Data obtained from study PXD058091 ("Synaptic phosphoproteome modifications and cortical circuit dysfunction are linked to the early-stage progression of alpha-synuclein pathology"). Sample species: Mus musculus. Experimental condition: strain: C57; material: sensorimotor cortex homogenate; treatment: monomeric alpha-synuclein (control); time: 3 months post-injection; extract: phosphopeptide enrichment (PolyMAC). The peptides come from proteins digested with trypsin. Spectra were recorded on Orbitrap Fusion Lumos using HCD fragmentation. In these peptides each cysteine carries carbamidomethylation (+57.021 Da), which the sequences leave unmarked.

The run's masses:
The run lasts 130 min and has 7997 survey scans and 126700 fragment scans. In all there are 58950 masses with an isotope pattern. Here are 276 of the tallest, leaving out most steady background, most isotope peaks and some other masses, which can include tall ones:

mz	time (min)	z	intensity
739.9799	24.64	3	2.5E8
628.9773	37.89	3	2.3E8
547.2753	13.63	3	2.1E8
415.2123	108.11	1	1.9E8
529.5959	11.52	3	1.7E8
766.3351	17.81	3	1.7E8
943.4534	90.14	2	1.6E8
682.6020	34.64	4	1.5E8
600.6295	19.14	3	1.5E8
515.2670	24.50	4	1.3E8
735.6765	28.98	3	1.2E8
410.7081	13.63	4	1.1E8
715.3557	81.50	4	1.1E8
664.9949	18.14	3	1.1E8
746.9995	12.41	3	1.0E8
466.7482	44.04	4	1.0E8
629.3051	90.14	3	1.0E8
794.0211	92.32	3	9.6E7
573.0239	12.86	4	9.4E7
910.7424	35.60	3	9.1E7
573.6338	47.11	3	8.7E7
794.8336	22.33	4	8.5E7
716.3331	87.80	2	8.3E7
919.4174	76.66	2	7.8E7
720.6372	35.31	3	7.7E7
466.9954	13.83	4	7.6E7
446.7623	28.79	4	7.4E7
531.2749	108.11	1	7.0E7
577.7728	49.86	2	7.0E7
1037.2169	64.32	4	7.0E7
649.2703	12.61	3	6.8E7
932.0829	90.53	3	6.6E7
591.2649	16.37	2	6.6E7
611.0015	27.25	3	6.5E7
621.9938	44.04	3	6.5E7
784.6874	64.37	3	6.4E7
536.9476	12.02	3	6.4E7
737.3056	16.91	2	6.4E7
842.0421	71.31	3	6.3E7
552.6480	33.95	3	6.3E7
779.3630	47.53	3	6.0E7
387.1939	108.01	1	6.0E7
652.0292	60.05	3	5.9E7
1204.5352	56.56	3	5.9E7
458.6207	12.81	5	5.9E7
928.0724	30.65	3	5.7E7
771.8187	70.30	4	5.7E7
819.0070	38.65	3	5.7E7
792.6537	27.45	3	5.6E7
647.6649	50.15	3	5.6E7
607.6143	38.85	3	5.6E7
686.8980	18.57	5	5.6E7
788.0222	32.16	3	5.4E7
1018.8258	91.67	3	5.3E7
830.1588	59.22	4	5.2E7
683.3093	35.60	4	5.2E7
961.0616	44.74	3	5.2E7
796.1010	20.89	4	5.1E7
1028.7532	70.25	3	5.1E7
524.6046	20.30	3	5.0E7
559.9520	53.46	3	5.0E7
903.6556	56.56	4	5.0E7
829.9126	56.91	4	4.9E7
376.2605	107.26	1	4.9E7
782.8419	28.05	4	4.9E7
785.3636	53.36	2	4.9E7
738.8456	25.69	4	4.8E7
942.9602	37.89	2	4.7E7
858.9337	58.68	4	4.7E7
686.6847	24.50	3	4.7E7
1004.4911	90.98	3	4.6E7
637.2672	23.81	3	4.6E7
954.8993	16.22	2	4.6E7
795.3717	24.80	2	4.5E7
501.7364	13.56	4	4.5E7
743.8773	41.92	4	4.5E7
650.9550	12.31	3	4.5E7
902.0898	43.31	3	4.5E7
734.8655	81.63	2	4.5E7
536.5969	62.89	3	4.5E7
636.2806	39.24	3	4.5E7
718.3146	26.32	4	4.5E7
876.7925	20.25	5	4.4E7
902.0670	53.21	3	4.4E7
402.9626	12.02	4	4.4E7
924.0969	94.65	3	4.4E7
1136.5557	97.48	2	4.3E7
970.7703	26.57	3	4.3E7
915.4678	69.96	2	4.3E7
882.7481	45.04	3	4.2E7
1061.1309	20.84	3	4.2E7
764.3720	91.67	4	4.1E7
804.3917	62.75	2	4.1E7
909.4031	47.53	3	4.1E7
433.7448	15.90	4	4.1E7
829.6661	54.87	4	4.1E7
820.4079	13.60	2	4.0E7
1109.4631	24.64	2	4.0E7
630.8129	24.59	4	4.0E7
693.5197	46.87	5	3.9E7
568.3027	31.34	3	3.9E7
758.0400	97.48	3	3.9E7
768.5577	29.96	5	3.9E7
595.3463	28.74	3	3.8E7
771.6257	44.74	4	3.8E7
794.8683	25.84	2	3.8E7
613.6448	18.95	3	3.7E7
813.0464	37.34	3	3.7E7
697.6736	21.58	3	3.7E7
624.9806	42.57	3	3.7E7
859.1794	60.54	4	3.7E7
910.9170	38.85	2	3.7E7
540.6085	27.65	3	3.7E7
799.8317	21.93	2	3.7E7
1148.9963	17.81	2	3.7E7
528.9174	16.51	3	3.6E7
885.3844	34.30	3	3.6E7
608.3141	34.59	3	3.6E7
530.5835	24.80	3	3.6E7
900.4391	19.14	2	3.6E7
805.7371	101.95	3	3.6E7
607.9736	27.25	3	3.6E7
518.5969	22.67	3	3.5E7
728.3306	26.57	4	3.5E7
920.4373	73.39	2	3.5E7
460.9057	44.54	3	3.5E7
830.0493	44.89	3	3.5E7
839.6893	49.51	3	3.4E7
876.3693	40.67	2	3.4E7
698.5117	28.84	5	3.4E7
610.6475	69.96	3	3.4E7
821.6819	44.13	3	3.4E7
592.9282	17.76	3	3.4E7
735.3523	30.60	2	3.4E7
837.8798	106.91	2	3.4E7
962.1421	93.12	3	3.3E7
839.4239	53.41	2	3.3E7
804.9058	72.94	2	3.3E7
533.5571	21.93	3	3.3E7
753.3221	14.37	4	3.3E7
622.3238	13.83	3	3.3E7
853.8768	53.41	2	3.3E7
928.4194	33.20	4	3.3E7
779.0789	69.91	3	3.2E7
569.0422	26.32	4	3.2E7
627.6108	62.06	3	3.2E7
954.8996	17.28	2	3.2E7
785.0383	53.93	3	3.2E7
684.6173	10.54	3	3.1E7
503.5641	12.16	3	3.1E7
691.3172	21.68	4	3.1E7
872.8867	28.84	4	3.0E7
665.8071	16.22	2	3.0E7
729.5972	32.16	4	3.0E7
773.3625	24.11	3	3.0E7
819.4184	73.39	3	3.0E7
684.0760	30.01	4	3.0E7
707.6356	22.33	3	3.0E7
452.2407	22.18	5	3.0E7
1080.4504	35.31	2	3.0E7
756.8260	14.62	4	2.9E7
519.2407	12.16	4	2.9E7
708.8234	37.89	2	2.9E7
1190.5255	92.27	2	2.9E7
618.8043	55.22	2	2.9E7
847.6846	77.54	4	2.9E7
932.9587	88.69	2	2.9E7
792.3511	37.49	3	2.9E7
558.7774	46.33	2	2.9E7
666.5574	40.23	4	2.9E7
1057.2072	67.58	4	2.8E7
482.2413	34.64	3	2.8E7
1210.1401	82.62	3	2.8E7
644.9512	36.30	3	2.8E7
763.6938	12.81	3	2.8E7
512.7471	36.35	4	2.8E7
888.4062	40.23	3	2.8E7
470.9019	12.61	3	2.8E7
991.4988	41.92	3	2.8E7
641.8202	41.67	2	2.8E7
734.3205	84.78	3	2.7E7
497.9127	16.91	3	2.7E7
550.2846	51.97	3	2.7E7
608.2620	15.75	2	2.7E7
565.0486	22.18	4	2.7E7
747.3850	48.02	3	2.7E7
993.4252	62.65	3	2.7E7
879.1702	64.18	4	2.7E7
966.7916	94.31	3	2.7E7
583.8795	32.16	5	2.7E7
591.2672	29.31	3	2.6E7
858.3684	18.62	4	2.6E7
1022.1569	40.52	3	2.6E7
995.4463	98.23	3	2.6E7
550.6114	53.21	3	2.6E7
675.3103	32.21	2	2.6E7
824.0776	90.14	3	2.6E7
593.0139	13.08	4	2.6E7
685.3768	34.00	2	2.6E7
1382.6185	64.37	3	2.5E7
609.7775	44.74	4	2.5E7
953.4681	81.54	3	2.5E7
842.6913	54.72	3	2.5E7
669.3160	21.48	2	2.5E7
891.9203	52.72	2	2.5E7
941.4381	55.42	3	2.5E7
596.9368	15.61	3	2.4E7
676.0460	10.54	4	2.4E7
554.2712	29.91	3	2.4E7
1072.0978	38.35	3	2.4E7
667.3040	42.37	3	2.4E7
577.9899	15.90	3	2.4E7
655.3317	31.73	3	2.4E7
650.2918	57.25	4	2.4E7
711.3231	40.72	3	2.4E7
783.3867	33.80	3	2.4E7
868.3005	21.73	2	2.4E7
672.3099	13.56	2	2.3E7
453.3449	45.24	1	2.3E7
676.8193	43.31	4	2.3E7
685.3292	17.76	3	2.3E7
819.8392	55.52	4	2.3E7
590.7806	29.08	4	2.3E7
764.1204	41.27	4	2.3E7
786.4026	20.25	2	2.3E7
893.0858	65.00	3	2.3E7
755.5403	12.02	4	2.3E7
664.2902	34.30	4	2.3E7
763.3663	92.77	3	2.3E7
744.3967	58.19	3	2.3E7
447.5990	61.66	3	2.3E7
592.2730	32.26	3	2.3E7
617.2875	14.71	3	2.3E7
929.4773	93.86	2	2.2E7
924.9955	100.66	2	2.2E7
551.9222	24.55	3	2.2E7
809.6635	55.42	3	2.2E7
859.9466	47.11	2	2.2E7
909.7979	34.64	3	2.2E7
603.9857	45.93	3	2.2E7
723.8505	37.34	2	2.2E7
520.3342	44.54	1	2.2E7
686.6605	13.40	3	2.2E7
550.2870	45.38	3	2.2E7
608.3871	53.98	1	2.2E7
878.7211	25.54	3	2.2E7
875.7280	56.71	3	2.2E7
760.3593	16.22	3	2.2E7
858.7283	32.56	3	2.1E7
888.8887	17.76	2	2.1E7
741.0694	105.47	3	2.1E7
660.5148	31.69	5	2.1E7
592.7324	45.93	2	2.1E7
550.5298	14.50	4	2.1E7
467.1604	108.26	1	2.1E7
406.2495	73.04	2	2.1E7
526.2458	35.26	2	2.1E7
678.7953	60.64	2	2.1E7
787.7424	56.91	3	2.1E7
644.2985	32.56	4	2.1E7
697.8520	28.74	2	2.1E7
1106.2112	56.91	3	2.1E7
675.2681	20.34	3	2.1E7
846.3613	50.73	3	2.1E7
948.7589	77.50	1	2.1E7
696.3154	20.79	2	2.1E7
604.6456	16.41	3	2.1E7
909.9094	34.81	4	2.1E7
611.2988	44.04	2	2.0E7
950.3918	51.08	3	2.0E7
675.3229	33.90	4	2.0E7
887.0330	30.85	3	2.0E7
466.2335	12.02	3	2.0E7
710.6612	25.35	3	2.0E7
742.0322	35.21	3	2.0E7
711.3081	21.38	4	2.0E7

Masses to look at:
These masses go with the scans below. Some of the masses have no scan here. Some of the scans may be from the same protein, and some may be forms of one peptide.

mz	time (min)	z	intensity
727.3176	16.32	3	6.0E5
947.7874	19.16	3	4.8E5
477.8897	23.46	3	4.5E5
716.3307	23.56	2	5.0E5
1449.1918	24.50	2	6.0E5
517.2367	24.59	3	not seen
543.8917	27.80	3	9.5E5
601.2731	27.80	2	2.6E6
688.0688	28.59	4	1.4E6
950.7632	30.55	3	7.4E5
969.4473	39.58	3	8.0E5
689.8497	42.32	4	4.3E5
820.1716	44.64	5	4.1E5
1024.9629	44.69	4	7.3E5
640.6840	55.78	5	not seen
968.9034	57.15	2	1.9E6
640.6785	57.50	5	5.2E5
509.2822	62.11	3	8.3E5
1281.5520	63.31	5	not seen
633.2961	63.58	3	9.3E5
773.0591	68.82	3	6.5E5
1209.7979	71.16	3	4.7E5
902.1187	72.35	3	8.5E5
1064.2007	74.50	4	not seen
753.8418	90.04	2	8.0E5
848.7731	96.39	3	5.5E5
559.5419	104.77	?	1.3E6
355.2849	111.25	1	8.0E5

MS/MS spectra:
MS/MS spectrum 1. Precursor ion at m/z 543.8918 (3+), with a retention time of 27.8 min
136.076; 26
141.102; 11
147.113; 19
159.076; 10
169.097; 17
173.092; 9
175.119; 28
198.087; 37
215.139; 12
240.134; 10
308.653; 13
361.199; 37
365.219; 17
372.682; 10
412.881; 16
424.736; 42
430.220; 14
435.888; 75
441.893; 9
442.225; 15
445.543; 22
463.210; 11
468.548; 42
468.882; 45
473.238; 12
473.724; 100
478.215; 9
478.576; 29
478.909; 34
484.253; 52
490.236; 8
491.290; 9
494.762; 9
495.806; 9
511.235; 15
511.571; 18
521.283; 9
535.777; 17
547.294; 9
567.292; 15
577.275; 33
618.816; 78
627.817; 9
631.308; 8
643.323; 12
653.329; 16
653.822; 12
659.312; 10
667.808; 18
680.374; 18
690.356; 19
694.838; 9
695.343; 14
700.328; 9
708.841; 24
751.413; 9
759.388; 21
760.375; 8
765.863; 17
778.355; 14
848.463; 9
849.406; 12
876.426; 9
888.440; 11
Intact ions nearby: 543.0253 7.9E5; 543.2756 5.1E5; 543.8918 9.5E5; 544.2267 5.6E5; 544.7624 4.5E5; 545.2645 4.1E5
Top hit: GAS(ph)PS(ph)RHSISEWR (55%); GAS(ph)PSRHS(ph)ISEWR (40%)
Positional isomers that this scan does not fully resolve.
From: Membrane-associated phosphatidylinositol transfer protein 2 (Pitpnm2, Q6ZPQ6)
Peak annotations for the leading candidate: 175.119 (y1+) | 361.199 (y2+) | 490.236 (y3+) | 577.275 (y4+) | 690.356 (y5+) | 535.777 (y8++) | 667.808 (y10++) | 759.388 (y6-H2O+) | 760.375 (y6-NH3+) | 618.816 (y10-H3PO4++) | 198.087 (b3-H3PO4+) | 478.215 (b9-H3PO4++) | 511.235 (p-H3PO4+++) | 511.571 (p-H3PO4+++ isotope)

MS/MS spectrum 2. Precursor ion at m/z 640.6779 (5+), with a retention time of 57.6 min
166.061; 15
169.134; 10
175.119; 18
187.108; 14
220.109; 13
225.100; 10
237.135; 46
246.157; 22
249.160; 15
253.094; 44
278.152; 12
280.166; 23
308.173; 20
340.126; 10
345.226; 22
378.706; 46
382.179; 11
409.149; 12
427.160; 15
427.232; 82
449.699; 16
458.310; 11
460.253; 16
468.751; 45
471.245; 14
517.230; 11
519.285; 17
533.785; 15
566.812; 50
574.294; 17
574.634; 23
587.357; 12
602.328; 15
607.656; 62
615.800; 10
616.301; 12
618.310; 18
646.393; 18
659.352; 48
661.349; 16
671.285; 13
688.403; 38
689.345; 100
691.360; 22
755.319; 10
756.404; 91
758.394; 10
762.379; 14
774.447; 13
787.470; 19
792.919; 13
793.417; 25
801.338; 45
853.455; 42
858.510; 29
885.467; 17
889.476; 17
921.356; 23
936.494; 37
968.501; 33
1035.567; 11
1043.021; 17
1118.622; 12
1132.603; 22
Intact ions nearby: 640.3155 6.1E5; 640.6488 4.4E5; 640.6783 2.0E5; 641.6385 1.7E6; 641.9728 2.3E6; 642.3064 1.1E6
Top hit: DHSSPFYSPS(ph)HN(deam)GLLADHHESLDNDVAR picked at isotope +1 (75%); DHSSPFYS(ph)PSHNGLLADHHESLDNDVAR picked at isotope +2 (10%); another sequence or form (15%)
From: PALM2-AKAP2 fusion protein (Pakap, O54931)
Peak annotations for the leading candidate: 175.119 (y1+) | 246.157 (y2+) | 345.226 (y3+) | 460.253 (y4+) | 574.294 (y5+) | 253.094 (b2+) | 340.126 (b3+) | 427.160 (b4+) | 671.285 (b6+) | 409.149 (b4-H2O+) | 755.319 (b14-H3PO4++) | 225.100 (a2+)

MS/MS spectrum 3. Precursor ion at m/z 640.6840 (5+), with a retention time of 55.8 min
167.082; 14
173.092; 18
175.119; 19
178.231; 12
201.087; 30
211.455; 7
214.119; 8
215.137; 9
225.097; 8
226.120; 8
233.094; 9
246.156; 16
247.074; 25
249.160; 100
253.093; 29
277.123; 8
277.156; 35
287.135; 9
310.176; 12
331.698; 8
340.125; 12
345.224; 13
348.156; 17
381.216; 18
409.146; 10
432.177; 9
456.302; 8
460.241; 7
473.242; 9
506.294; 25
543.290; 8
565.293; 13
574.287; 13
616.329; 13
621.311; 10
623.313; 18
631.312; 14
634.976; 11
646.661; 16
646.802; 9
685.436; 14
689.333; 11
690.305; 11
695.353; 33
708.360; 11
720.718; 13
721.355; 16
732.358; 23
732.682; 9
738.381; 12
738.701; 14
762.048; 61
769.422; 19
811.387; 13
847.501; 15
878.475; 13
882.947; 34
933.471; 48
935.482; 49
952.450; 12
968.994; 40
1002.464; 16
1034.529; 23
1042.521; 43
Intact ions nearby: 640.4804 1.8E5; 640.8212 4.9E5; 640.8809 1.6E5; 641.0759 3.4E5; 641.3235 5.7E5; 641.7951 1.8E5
Top hit: DHSS(ph)PFYSPSHNGLLADHHESLDNDVAR picked at isotope +2 (35%); DHSSPFYS(ph)PSHNGLLADHHESLDNDVAR picked at isotope +2 (25%); DHSSPFY(ph)SPSHNGLLADHHESLDNDVAR picked at isotope +2 (15%); DHSS(ph)PFYSPSHN(deam)GLLADHHESLDNDVAR picked at isotope +1 (5%); another sequence or form (20%)
From: PALM2-AKAP2 fusion protein (Pakap, O54931)
Peak annotations for the leading candidate: 175.119 (y1+) | 246.156 (y2+) | 345.224 (y3+) | 646.802 (y11++) | 253.093 (b2+) | 340.125 (b3+) | 409.146 (b4-H3PO4+) | 225.097 (a2+)

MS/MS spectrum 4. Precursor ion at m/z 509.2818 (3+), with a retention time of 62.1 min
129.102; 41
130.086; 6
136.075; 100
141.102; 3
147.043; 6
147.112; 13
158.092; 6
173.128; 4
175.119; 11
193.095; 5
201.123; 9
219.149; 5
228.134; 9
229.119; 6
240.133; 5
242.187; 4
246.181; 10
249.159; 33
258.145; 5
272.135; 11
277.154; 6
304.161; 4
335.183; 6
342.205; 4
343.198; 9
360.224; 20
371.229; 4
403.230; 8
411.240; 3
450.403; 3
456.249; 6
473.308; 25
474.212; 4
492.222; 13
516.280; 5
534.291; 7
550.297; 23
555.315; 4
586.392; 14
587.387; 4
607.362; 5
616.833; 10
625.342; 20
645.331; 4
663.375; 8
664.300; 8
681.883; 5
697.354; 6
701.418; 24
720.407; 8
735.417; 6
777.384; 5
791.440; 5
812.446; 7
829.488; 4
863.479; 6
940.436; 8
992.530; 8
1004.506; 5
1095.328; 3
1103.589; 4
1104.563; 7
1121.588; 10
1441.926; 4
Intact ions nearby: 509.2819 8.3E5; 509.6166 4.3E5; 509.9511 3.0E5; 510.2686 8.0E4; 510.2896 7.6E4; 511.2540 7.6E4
Top hit: YLKEYQDLLNVK (99%)
From: Neurofilament light polypeptide (Nefl, P08551)
Peak annotations: 147.112 (y1+) | 246.181 (y2+) | 360.224 (y3+) | 473.308 (y4+) | 586.392 (y5+) | 701.418 (y6+) | 992.530 (y8+) | 1121.588 (y9+) | 625.342 (y10++) | 681.883 (y11++) | 277.154 (b2+) | 534.291 (b4+) | 697.354 (b5+) | 940.436 (b7+) | 129.102 (y1-H2O+) | 130.086 (y1-NH3+) | 343.198 (y3-NH3+) | 342.205 (y6-H2O++) | 812.446 (y7-NH3+) | 1104.563 (y9-NH3+) | 616.833 (y10-NH3++) | 516.280 (b4-H2O+) | 249.159 (a2+) | 228.134 (int LN) | 229.119 (int DL) | 240.133 (int KE-H2O) | 242.187 (int LK) | 258.145 (int KE) | 371.229 (int LKE) | 136.075 (immonium Y)
Further peaks fit a co-eluting peptide: SIVHAVQAGIFVER, charge 3, m/z 509.29; its peaks: 175.119 (y1+) | 201.123 (b2+) | 304.161 (y2+) | 403.230 (y3+) | 550.297 (y4+) | 720.407 (y6+) | 735.417 (b7+) | 791.440 (y7+)

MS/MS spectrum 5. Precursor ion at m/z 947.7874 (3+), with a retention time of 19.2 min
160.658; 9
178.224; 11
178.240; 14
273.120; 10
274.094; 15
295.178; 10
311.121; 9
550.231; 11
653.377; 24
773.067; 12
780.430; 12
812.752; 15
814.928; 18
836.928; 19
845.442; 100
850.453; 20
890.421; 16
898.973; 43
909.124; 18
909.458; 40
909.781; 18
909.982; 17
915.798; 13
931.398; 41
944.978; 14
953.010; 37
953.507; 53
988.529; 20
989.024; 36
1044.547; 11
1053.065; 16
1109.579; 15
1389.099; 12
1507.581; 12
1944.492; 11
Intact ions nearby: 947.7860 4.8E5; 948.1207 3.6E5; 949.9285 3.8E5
Top hit: ASGGSS(ph)PNQASKPSASLSSHNRPPVQGR (40%); ASGGS(ph)SPNQASKPSASLSSHNRPPVQGR (15%); another sequence or form (45%)
Positional isomers that this scan does not fully resolve.
From: Synapsin-3 (Syn3, Q8JZP2), if the peptide is right
Peak annotations for the leading candidate: 653.377 (y6+) | 845.442 (y16++) | 953.010 (y18++) | 988.529 (y19++) | 1109.579 (y21++) | 273.120 (b4+) | 836.928 (y16-NH3++) | 953.507 (y18++ isotope) | 989.024 (y19++ isotope)

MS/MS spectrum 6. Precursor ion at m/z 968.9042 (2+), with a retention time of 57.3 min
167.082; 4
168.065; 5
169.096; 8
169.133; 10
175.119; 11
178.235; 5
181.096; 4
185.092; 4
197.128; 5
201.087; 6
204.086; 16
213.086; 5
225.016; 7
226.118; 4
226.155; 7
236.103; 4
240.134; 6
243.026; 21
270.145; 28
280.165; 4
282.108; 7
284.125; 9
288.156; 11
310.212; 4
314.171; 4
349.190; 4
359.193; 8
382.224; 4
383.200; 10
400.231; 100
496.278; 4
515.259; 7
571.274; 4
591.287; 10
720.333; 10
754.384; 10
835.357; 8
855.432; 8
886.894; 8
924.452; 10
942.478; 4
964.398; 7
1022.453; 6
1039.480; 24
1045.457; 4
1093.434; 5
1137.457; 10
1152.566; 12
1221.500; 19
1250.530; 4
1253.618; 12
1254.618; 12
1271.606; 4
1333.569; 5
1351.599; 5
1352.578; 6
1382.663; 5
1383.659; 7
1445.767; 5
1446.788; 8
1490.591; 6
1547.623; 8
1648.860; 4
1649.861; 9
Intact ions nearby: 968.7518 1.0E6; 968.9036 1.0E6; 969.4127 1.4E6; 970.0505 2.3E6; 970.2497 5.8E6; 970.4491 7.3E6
Top hit: SSLAETLDS(ph)TGS(ph)LDPQR (70%); SSLAET(ph)LDSTGS(ph)LDPQR (25%)
Positional isomers that this scan does not fully resolve.
From: Solute carrier family 23 member 2 (Slc23a2, Q9EPR4)
Peak annotations for the leading candidate: 175.119 (y1+) | 400.231 (y3+) | 515.259 (y4+) | 288.156 (b3+) | 359.193 (b4+) | 383.200 (y3-NH3+) | 754.384 (y7-H3PO4+) | 855.432 (y8-H3PO4+) | 1137.457 (y10-H3PO4+) | 1351.599 (y12-H3PO4+) | 270.145 (b3-H2O+) | 571.274 (b6-H2O+) | 314.171 (int LAE)

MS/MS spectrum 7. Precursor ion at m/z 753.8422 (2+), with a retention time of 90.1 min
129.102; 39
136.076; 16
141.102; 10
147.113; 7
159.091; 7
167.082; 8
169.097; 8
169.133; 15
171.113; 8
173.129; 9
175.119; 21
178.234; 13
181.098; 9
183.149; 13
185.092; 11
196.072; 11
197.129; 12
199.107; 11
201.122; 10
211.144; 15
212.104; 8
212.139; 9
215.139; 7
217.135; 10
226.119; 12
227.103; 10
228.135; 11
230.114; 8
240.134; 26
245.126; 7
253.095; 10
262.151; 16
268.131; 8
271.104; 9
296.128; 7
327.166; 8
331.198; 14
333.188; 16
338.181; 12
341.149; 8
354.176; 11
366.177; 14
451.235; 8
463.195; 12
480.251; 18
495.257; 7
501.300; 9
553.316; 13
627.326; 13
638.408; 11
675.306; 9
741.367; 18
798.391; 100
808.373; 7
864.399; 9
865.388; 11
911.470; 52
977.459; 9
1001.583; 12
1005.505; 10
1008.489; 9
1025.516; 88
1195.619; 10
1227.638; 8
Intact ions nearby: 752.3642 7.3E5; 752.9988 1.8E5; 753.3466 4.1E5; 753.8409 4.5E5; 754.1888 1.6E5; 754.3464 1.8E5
Top hit: GSS(ph)GLNLGNFFASR (70%); GS(ph)SGLNLGNFFASR (30%)
Positional isomers that this scan does not fully resolve.
From: Peptidyl-glycine alpha-amidating monooxygenase (Pam, P97467)
Peak annotations for the leading candidate: 175.119 (y1+) | 262.151 (y2+) | 333.188 (y3+) | 480.251 (y4+) | 627.326 (y5+) | 741.367 (y6+) | 798.391 (y7+) | 911.470 (y8+) | 1025.516 (y9+) | 1195.619 (y11+) | 245.126 (y2-NH3+) | 1008.489 (y9-NH3+) | 271.104 (b4-H3PO4+) | 171.113 (int GL) | 228.135 (int LN)

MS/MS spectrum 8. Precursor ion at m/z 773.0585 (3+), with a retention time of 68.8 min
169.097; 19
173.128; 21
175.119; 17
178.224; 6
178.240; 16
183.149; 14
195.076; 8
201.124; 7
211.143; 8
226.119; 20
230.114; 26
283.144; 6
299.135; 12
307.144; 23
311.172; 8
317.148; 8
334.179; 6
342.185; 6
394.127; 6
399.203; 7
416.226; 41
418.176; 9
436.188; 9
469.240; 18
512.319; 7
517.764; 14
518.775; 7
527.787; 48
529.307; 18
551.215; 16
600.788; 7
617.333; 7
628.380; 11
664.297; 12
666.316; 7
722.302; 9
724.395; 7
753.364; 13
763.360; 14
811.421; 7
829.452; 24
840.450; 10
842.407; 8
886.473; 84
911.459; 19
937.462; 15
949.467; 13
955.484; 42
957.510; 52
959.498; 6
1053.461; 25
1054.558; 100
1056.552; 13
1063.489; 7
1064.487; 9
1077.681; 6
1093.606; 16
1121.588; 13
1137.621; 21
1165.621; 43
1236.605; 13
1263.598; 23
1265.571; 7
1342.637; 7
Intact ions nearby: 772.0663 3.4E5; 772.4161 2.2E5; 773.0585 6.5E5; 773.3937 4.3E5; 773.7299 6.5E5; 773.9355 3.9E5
Top hit: LRLEAS(ph)TSDPLPAGGGSVLPGSR (55%); LRLEASTS(ph)DPLPAGGGSVLPGSR (25%); LRLEAST(ph)SDPLPAGGGSVLPGSR (20%)
Positional isomers that this scan does not fully resolve.
From: PH and SEC7 domain-containing protein 1 (Psd, Q5DTT2)
Peak annotations for the leading candidate: 175.119 (y1+) | 416.226 (y4+) | 529.307 (y5+) | 628.380 (y6+) | 829.452 (y9+) | 886.473 (y10+) | 957.510 (y11+) | 1054.558 (y12+) | 527.787 (y12++) | 512.319 (b4+) | 1053.461 (b9+) | 1263.598 (b11+) | 399.203 (y4-NH3+) | 518.775 (y12-H2O++) | 840.450 (b8-H3PO4+) | 955.484 (b9-H3PO4+) | 1165.621 (b11-H3PO4+) | 1342.637 (b12-H2O+) | 169.097 (int PA) | 183.149 (int PL-CO) | 211.143 (int PL) | 226.119 (int PAG)

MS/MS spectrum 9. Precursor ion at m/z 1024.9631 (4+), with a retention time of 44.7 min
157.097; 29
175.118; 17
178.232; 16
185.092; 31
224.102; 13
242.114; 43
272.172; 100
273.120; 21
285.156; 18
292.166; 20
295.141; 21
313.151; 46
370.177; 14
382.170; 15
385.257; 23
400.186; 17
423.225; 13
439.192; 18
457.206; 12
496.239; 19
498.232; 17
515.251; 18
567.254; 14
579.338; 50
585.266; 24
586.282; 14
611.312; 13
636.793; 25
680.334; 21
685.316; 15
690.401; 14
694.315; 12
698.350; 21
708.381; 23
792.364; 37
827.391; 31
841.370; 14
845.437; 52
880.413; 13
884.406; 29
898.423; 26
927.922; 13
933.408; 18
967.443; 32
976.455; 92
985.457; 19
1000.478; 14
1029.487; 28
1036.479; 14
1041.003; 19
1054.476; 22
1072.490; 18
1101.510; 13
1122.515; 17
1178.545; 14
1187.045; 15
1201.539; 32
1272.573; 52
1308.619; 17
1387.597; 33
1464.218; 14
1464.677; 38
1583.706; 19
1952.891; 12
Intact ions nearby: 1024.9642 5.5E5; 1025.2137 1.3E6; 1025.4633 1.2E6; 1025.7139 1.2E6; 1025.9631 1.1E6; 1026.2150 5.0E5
Top hit: SPGASGQLEASSPSQGSVEYKPSPSPVDAGDS(ph)DHEGHIPR (99%)
From: Kinase non-catalytic C-lobe domain-containing protein 1 (Kndc1, Q0KK55)
Peak annotations: 175.118 (y1+) | 272.172 (y2+) | 385.257 (y3+) | 579.338 (y5+) | 708.381 (y6+) | 845.437 (y7+) | 423.225 (y7++) | 933.408 (y17++) | 185.092 (b2+) | 242.114 (b3+) | 313.151 (b4+) | 400.186 (b5+) | 457.206 (b6+) | 585.266 (b7+) | 698.350 (b8+) | 827.391 (b9+) | 898.423 (b10+) | 985.457 (b11+) | 1072.490 (b12+) | 1029.487 (y9-H3PO4+) | 515.251 (y9-H3PO4++) | 1201.539 (y11-H3PO4+) | 1272.573 (y12-H3PO4+) | 636.793 (y12-H3PO4++) | 1387.597 (y13-H3PO4+) | 694.315 (y13-H3PO4++) | 1583.706 (y15-H3PO4+) | 792.364 (y15-H3PO4++) | 884.406 (y17-H3PO4++) | 927.922 (y18-H3PO4++) | 976.455 (y19-H3PO4++) | 224.102 (b3-H2O+) | 295.141 (b4-H2O+) | 382.170 (b5-H2O+) | 439.192 (b6-H2O+) | 567.254 (b7-H2O+) | 680.334 (b8-H2O+) | 880.413 (b10-H2O+) | 967.443 (b11-H2O+) | 1054.476 (b12-H2O+) | 157.097 (a2+) | 285.156 (a4+) | 1000.478 (p-H3PO4++++) | 273.120 (int SGQ) | 292.166 (int YK) | 496.239 (int PSPVD) | 498.232 (int PGASGQ)

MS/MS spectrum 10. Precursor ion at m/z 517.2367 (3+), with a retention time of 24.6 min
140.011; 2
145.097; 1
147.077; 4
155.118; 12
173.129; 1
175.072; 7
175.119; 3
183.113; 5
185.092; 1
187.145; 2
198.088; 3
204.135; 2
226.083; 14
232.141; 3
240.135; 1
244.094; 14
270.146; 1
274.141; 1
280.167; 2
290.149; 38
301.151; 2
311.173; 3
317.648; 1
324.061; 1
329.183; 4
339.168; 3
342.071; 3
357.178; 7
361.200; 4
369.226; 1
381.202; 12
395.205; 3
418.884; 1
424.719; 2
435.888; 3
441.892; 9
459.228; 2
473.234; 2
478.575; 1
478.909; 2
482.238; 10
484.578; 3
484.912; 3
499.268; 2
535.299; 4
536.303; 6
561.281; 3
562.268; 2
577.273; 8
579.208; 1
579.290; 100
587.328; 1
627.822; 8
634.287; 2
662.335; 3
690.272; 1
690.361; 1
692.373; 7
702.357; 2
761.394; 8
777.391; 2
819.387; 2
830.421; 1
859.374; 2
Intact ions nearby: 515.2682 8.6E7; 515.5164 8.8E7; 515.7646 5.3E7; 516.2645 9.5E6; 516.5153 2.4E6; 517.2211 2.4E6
Top hit: GAS(ph)PSRHSISEWR (99%)
From: Membrane-associated phosphatidylinositol transfer protein 2 (Pitpnm2, Q6ZPQ6)
Peak annotations: 175.119 (y1+) | 361.200 (y2+) | 577.273 (y4+) | 690.361 (y5+) | 777.391 (y6+) | 579.290 (y9++) | 627.822 (y10++) | 418.884 (y10+++) | 662.335 (y11-H3PO4++) | 198.088 (b3-H3PO4+) | 484.578 (p-H3PO4+++) | 381.202 (int SRH) | 484.912 (p-H3PO4+++ isotope)

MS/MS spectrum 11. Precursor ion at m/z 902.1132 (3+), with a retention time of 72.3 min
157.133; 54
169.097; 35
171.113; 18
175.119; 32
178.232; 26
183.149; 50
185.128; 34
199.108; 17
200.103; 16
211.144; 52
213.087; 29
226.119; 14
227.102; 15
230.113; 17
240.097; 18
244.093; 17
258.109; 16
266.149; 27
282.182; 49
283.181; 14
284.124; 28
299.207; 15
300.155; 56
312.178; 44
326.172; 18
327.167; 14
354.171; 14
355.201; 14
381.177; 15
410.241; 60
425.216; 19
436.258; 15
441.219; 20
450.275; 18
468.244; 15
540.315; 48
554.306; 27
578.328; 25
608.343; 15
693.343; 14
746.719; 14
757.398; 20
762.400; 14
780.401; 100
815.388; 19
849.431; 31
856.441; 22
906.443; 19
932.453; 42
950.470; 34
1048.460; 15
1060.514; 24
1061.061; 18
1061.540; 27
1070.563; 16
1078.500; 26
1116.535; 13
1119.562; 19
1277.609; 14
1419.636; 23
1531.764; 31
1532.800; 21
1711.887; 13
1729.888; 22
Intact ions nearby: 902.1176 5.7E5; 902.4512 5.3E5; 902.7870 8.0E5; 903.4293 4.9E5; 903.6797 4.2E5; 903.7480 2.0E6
Top hit: ALDPAPLAQPTPLGSVQTS(ph)PELEHR (90%)
From: Transmembrane protein 266 (Tmem266, Q8BZB3)
Peak annotations: 175.119 (y1+) | 312.178 (y2+) | 441.219 (y3+) | 554.306 (y4+) | 780.401 (y6+) | 1048.460 (y8+) | 1419.636 (y12+) | 815.388 (y14++) | 185.128 (b2+) | 300.155 (b3+) | 468.244 (b5+) | 762.400 (y6-H2O+) | 849.431 (y7-H3PO4+) | 425.216 (y7-H3PO4++) | 950.470 (y8-H3PO4+) | 1729.888 (y16-H3PO4+) | 157.133 (a2+) | 266.149 (int PAP) | 282.182 (int APL) | 284.124 (int DPA) | 326.172 (int LDP) | 327.167 (int QPT) | 381.177 (int DPAP) | 410.241 (int PLAQ) | 578.328 (int PAPLAQ) | 608.343 (int PLAQPT)

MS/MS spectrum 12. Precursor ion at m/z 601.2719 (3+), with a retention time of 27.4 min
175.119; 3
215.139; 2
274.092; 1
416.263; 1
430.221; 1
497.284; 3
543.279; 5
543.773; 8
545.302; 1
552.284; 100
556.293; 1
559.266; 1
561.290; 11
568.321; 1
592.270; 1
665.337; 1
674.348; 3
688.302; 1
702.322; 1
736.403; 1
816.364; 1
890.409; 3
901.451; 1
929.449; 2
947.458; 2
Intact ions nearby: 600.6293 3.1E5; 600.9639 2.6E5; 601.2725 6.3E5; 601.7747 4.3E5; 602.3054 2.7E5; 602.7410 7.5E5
Top hit: S(ph)QSLTNSLSTSDTSHR picked at isotope +1 (15%); SQS(ph)LTNSLSTSDTSHR picked at isotope +1 (10%); SQSLTNS(ph)LSTSDTSHR picked at isotope +1 (5%); SQSLT(ph)NSLSTSDTSHR picked at isotope +1 (5%); another sequence or form (65%)
Positional isomers that this scan does not fully resolve.
From: Synapsin-3 (Syn3, Q8JZP2), if the peptide is right
Peak annotations for the leading candidate: 175.119 (y1+) | 702.322 (y6+) | 890.409 (y8+)

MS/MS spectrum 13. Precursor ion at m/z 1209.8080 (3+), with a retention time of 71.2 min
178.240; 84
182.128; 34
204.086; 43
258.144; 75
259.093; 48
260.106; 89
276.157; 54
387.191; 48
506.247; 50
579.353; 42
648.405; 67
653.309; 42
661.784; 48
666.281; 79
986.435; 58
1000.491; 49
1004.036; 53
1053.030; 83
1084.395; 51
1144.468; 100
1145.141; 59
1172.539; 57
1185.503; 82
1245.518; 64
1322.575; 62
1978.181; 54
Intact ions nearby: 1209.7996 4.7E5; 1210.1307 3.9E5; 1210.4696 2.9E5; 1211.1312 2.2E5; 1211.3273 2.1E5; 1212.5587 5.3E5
Top hit: MQS(ph)IARDSDEGS(ph)EEEFFDAHENLYCTEEK picked at isotope +1 (60%); MQSIARDS(ph)DEGS(ph)EEEFFDAHENLYCTEEK picked at isotope +1 (25%)
Positional isomers that this scan does not fully resolve.
From: Membrane-associated phosphatidylinositol transfer protein 2 (Pitpnm2, Q6ZPQ6)
Peak annotations for the leading candidate: 276.157 (y2+) | 506.247 (y4+) | 666.281 (y5+) | 1185.503 (y9+) | 1322.575 (y10+) | 661.784 (y10++) | 260.106 (b2+) | 1084.395 (b9+) | 258.144 (y2-H2O+) | 387.191 (y3-H2O+) | 986.435 (b9-H3PO4+) | 259.093 (int EE)

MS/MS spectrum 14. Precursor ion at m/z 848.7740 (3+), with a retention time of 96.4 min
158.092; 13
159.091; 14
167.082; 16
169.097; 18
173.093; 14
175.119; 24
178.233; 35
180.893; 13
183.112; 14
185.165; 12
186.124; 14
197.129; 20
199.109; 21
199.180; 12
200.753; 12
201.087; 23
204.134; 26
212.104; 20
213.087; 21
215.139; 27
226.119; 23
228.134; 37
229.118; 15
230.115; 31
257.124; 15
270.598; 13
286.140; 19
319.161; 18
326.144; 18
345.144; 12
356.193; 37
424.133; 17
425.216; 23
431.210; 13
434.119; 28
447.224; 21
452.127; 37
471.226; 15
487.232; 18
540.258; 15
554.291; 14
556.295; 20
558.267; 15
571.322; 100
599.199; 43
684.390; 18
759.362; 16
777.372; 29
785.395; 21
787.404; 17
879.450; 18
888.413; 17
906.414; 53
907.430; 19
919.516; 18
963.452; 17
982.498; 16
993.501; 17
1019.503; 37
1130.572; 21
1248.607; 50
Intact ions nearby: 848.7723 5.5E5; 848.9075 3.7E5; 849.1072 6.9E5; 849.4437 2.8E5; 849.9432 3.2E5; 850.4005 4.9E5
Top hit: VQQMIGQIDGLITQLETTQQDGK (99%)
From: Mitochondrial proton/calcium exchanger protein (Letm1, Q9Z2I0)
Peak annotations: 204.134 (y2+) | 319.161 (y3+) | 447.224 (y4+) | 777.372 (y7+) | 906.414 (y8+) | 1019.503 (y9+) | 1248.607 (y11+) | 228.134 (b2+) | 356.193 (b3+) | 487.232 (b4+) | 785.395 (b7+) | 186.124 (y2-H2O+) | 759.362 (y7-H2O+) | 888.413 (y8-H2O+) | 286.140 (int IDG)

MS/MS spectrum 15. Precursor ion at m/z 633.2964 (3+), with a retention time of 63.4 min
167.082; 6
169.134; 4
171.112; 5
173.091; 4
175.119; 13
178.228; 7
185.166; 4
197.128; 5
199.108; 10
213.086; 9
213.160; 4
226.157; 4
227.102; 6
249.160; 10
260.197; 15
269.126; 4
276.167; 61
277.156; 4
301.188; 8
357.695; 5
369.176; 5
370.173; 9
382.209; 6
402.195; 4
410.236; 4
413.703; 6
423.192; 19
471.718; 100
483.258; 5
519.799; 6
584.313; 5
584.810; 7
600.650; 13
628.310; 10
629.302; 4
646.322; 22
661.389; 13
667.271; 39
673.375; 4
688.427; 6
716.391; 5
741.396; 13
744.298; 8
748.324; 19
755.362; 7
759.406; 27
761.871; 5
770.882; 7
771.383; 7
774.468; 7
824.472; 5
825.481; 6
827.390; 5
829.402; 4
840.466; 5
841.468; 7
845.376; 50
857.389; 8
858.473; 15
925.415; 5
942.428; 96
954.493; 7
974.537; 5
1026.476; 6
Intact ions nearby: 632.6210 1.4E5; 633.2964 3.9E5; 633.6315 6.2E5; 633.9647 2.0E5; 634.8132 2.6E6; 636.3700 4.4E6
Top hit: YLTAS(ph)QLVPPDNQDTR (65%); YLT(ph)ASQLVPPDNQDTR (35%)
Positional isomers that this scan does not fully resolve.
From: Phosphatidylinositol 4-kinase alpha (Pi4ka, E9Q3L2)
Peak annotations for the leading candidate: 175.119 (y1+) | 276.167 (y2+) | 748.324 (y6+) | 845.376 (y7+) | 423.192 (y7++) | 942.428 (y8+) | 471.718 (y8++) | 277.156 (b2+) | 744.298 (b6+) | 857.389 (b7+) | 646.322 (b6-H3PO4+) | 759.406 (b7-H3PO4+) | 858.473 (b8-H3PO4+) | 249.160 (a2+) | 169.134 (int VP-CO) | 173.091 (int TA) | 185.166 (int LV-CO) | 197.128 (int VP) | 213.086 (int PD) | 213.160 (int LV) | 667.271 (int PPDNQD)

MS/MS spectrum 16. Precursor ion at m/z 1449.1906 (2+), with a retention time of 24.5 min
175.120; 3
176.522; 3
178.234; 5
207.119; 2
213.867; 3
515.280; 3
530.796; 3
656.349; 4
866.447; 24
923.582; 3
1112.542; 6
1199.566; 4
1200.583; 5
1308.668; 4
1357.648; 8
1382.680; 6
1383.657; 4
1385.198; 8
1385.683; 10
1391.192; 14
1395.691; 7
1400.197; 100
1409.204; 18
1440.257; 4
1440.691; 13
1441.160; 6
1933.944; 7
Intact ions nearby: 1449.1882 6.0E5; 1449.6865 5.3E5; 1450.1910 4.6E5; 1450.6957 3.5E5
Top hit: SPSQQRLS(ph)PQGQQPVSPQSGSPQQQR (30%); S(ph)PSQQRLSPQGQQPVSPQSGSPQQQR (25%); another sequence or form (45%)
Positional isomers that this scan does not fully resolve.
From: Synapsin-3 (Syn3, Q8JZP2), if the peptide is right
Peak annotations for the leading candidate: 175.120 (y1+) | 656.349 (y5+) | 1112.542 (y10+) | 1199.566 (y11+) | 1395.691 (y13+) | 1933.944 (y18+) | 866.447 (b8-H3PO4+) | 1400.197 (p-H3PO4++) | 1440.691 (p-NH3++)

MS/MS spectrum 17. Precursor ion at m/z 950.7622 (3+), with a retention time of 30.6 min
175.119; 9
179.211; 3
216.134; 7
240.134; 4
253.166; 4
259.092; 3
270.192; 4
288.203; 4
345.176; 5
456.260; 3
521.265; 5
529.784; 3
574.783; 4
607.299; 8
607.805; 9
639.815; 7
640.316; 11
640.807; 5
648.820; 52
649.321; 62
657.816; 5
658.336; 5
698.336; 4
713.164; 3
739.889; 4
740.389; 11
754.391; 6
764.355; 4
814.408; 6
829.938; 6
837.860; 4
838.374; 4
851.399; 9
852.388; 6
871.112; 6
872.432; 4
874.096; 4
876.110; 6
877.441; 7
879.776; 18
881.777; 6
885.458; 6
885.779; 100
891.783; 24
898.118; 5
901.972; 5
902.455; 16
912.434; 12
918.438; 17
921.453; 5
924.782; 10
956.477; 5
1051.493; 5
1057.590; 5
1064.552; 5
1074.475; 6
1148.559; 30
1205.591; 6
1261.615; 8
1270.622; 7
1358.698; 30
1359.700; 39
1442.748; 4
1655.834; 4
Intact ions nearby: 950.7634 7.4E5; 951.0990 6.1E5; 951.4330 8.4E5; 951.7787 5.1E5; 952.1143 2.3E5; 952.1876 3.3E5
Top hit: LREQGTESRSS(ph)T(ph)PLPTVSSSAENTR (35%); LREQGTESRS(ph)ST(ph)PLPTVSSSAENTR (25%); LREQGTES(ph)RSST(ph)PLPTVSSSAENTR (20%); another sequence or form (20%)
Positional isomers that this scan does not fully resolve.
From: Lamina-associated polypeptide 2, isoforms alpha/zeta (Tmpo, Q61033)
Peak annotations for the leading candidate: 175.119 (y1+) | 764.355 (y7+) | 851.399 (y8+) | 1051.493 (y10+) | 1148.559 (y11+) | 574.783 (y11++) | 1358.698 (y13+) | 270.192 (b2+) | 814.408 (b7+) | 253.166 (b2-NH3+) | 607.299 (b11-H3PO4++) | 607.805 (b11-H3PO4++ isotope) | 1359.700 (y13+ isotope)

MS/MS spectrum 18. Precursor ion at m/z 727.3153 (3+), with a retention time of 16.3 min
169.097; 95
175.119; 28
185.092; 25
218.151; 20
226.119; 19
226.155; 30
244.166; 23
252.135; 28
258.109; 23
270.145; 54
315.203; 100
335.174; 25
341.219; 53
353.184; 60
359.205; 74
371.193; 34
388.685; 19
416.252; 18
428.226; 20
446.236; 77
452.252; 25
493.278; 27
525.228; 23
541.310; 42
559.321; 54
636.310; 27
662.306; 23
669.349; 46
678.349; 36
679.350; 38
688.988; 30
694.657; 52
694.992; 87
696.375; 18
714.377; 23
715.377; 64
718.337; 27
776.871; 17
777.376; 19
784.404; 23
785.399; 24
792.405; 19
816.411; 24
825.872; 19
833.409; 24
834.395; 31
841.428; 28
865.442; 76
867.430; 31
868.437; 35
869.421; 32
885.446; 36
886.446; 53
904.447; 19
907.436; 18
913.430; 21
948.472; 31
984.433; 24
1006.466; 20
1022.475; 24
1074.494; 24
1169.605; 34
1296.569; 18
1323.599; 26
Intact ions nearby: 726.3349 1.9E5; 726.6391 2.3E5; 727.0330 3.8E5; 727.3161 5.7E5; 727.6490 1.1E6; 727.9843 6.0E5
Top hit: AGESANTKDSVDDNHLS(ph)PSR (85%); AGESANTKDS(ph)VDDNHLSPSR (10%)
Positional isomers that this scan does not fully resolve.
From: Potassium voltage-gated channel subfamily B member 2 (Kcnb2, A6H8H5)
Peak annotations for the leading candidate: 175.119 (y1+) | 359.205 (y3+) | 825.872 (y14++) | 258.109 (b3+) | 428.226 (y4-H3PO4+) | 541.310 (y5-H3PO4+) | 792.405 (y7-H3PO4+) | 907.436 (y8-H3PO4+) | 1022.475 (y9-H3PO4+) | 1323.599 (y12-H3PO4+) | 662.306 (y12-H3PO4++) | 776.871 (y14-H3PO4++) | 869.421 (y16-H3PO4++) | 694.657 (p-H3PO4+++) | 694.992 (p-H3PO4+++ isotope) | 777.376 (y14-H3PO4++ isotope)

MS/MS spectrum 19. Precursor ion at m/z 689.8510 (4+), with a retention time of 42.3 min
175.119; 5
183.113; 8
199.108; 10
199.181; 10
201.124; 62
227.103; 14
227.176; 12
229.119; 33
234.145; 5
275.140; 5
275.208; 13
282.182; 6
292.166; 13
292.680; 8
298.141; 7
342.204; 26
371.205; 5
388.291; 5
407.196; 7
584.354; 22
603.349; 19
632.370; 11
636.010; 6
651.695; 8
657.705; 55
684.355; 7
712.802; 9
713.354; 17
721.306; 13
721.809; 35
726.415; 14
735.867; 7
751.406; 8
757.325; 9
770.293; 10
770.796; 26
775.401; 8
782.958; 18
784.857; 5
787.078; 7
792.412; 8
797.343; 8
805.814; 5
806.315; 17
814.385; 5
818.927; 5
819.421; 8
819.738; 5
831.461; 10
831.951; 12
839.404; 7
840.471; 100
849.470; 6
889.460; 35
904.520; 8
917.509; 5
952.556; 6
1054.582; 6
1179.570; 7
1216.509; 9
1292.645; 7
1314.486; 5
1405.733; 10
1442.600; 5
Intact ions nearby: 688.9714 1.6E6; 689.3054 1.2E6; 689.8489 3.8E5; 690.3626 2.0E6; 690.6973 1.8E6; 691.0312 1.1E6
Top hit: unidentified

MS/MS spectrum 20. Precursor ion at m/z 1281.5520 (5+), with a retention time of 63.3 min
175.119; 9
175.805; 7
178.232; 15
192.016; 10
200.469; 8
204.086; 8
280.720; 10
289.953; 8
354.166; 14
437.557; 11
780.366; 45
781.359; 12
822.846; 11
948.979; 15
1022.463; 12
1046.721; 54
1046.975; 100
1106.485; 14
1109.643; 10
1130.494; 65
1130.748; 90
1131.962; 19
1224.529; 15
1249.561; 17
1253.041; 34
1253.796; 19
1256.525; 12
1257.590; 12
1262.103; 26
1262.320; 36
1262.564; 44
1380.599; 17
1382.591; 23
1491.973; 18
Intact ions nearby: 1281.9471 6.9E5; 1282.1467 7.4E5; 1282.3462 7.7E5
Top hit: no confident match

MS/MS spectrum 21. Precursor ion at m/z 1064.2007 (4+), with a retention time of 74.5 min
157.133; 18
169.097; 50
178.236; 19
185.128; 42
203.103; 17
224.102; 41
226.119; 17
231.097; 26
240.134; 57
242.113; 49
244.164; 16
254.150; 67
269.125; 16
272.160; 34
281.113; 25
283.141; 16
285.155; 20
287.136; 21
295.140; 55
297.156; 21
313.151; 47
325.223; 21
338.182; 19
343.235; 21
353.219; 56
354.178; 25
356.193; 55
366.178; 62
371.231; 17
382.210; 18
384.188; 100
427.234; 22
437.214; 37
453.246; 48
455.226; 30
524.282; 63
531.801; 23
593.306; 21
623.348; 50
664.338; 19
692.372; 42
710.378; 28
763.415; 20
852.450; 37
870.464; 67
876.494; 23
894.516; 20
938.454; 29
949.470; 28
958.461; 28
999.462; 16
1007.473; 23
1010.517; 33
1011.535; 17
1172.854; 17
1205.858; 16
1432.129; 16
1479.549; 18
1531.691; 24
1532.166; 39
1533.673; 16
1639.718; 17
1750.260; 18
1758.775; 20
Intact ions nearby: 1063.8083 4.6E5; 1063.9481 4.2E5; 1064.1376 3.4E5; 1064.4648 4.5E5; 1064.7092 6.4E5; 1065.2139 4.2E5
Top hit: unknown

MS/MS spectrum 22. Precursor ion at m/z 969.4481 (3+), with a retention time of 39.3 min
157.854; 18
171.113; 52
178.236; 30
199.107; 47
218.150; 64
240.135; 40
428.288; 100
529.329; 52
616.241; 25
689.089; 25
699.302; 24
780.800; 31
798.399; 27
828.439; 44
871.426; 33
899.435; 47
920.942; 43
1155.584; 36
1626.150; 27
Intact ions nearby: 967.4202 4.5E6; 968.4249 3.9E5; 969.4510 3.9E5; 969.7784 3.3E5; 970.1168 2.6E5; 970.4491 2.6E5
Top hit: TPEKLDNTPAS(ph)PPRS(ph)PTEPSDTPIAK (75%); TPEKLDNT(ph)PASPPRS(ph)PTEPSDTPIAK (5%); another sequence or form (20%)
Positional isomers that this scan does not fully resolve.
From: Transforming acidic coiled-coil-containing protein 2 (Tacc2, Q9JJG0)
Peak annotations for the leading candidate: 218.150 (y2+) | 428.288 (y4+) | 529.329 (y5+) | 828.439 (y8+) | 1155.584 (y11+) | 199.107 (b2+) | 798.399 (b7+) | 899.435 (b8+) | 871.426 (y16-H3PO4++) | 171.113 (a2+)

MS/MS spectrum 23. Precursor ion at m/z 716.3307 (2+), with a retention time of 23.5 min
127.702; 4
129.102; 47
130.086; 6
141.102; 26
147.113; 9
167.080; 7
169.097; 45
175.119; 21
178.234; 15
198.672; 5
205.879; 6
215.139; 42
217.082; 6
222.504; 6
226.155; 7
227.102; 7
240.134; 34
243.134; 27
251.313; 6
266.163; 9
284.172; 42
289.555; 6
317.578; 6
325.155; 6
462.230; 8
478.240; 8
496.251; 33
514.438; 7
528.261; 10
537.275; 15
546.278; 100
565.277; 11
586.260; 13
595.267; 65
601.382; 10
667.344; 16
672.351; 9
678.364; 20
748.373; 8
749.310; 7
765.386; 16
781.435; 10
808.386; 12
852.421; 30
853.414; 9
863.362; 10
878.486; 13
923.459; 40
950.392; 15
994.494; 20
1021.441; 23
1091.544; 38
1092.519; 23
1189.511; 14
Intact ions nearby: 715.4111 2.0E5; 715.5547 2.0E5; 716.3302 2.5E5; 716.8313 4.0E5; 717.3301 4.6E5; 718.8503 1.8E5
Top hit: LEPAASSLS(ph)PDHK (98%)
From: PALM2-AKAP2 fusion protein (Pakap, O54931)
Peak annotations: 147.113 (y1+) | 284.172 (y2+) | 496.251 (y4+) | 863.362 (y7+) | 950.392 (y8+) | 1021.441 (y9+) | 1189.511 (y11+) | 595.267 (y11++) | 243.134 (b2+) | 129.102 (y1-H2O+) | 130.086 (y1-NH3+) | 266.163 (y2-H2O+) | 478.240 (y4-H2O+) | 565.277 (y5-H3PO4+) | 678.364 (y6-H3PO4+) | 765.386 (y7-H3PO4+) | 852.421 (y8-H3PO4+) | 923.459 (y9-H3PO4+) | 462.230 (y9-H3PO4++) | 994.494 (y10-H3PO4+) | 1091.544 (y11-H3PO4+) | 546.278 (y11-H3PO4++) | 586.260 (y11-H2O++) | 215.139 (a2+) | 667.344 (p-H3PO4++) | 141.102 (int PA-CO) | 169.097 (int PA) | 227.102 (int EP) | 240.134 (int PAA)

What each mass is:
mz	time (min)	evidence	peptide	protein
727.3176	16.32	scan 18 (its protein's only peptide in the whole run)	AGESANTKDSVDDNHLS(ph)PSR (site uncertain)	Kcnb2 (rests on one peptide)
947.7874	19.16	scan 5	ASGGSS(ph)PNQASKPSASLSSHNRPPVQGR (only a guess)	Syn3, if the peptide is right
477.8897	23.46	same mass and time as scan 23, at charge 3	LEPAASSLS(ph)PDHK	Pakap
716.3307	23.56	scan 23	LEPAASSLS(ph)PDHK	Pakap
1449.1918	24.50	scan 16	SPSQQRLS(ph)PQGQQPVSPQSGSPQQQR (only a guess)	Syn3, if the peptide is right
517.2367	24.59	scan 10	GAS(ph)PSRHSISEWR	Pitpnm2
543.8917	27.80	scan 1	GAS(ph)PS(ph)RHSISEWR (site uncertain)	Pitpnm2
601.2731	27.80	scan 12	S(ph)QSLTNSLSTSDTSHR picked at isotope +1 (only a guess)	Syn3, if the peptide is right
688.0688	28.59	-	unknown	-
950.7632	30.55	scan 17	LREQGTESRSS(ph)T(ph)PLPTVSSSAENTR (site uncertain)	Tmpo
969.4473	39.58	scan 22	TPEKLDNTPAS(ph)PPRS(ph)PTEPSDTPIAK (site uncertain)	Tacc2
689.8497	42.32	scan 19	unknown	-
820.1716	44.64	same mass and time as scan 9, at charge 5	SPGASGQLEASSPSQGSVEYKPSPSPVDAGDS(ph)DHEGHIPR	Kndc1
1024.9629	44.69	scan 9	SPGASGQLEASSPSQGSVEYKPSPSPVDAGDS(ph)DHEGHIPR	Kndc1
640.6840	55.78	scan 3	DHSS(ph)PFYSPSHNGLLADHHESLDNDVAR picked at isotope +2 (modification uncertain)	Pakap
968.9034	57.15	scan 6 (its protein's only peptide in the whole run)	SSLAETLDS(ph)TGS(ph)LDPQR (site uncertain)	Slc23a2 (rests on one peptide)
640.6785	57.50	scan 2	DHSSPFYSPS(ph)HN(deam)GLLADHHESLDNDVAR picked at isotope +1 (modification uncertain)	Pakap
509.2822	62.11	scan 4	YLKEYQDLLNVK	Nefl
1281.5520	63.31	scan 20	unknown	-
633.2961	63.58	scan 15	YLTAS(ph)QLVPPDNQDTR (site uncertain)	Pi4ka
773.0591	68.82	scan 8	LRLEAS(ph)TSDPLPAGGGSVLPGSR (site uncertain)	Psd
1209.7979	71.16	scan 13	MQS(ph)IARDSDEGS(ph)EEEFFDAHENLYCTEEK picked at isotope +1 (site uncertain)	Pitpnm2
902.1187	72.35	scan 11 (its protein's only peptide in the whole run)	ALDPAPLAQPTPLGSVQTS(ph)PELEHR	Tmem266 (rests on one peptide)
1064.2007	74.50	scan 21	unknown	-
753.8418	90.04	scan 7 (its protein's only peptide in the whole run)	GSS(ph)GLNLGNFFASR (site uncertain)	Pam (rests on one peptide)
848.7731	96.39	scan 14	VQQMIGQIDGLITQLETTQQDGK	Letm1
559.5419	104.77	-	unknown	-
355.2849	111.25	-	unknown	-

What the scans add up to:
- Scans 1, 10 and 13: 2 peptides of Membrane-associated phosphatidylinositol transfer protein 2 (Pitpnm2, Q6ZPQ6). These scans cover residues 314-355 of its 1335 residues.
- Scans 2, 3 and 23: 2 peptides of PALM2-AKAP2 fusion protein (Pakap, O54931). These scans cover residues 183-195 and 220-247 of its 1089 residues.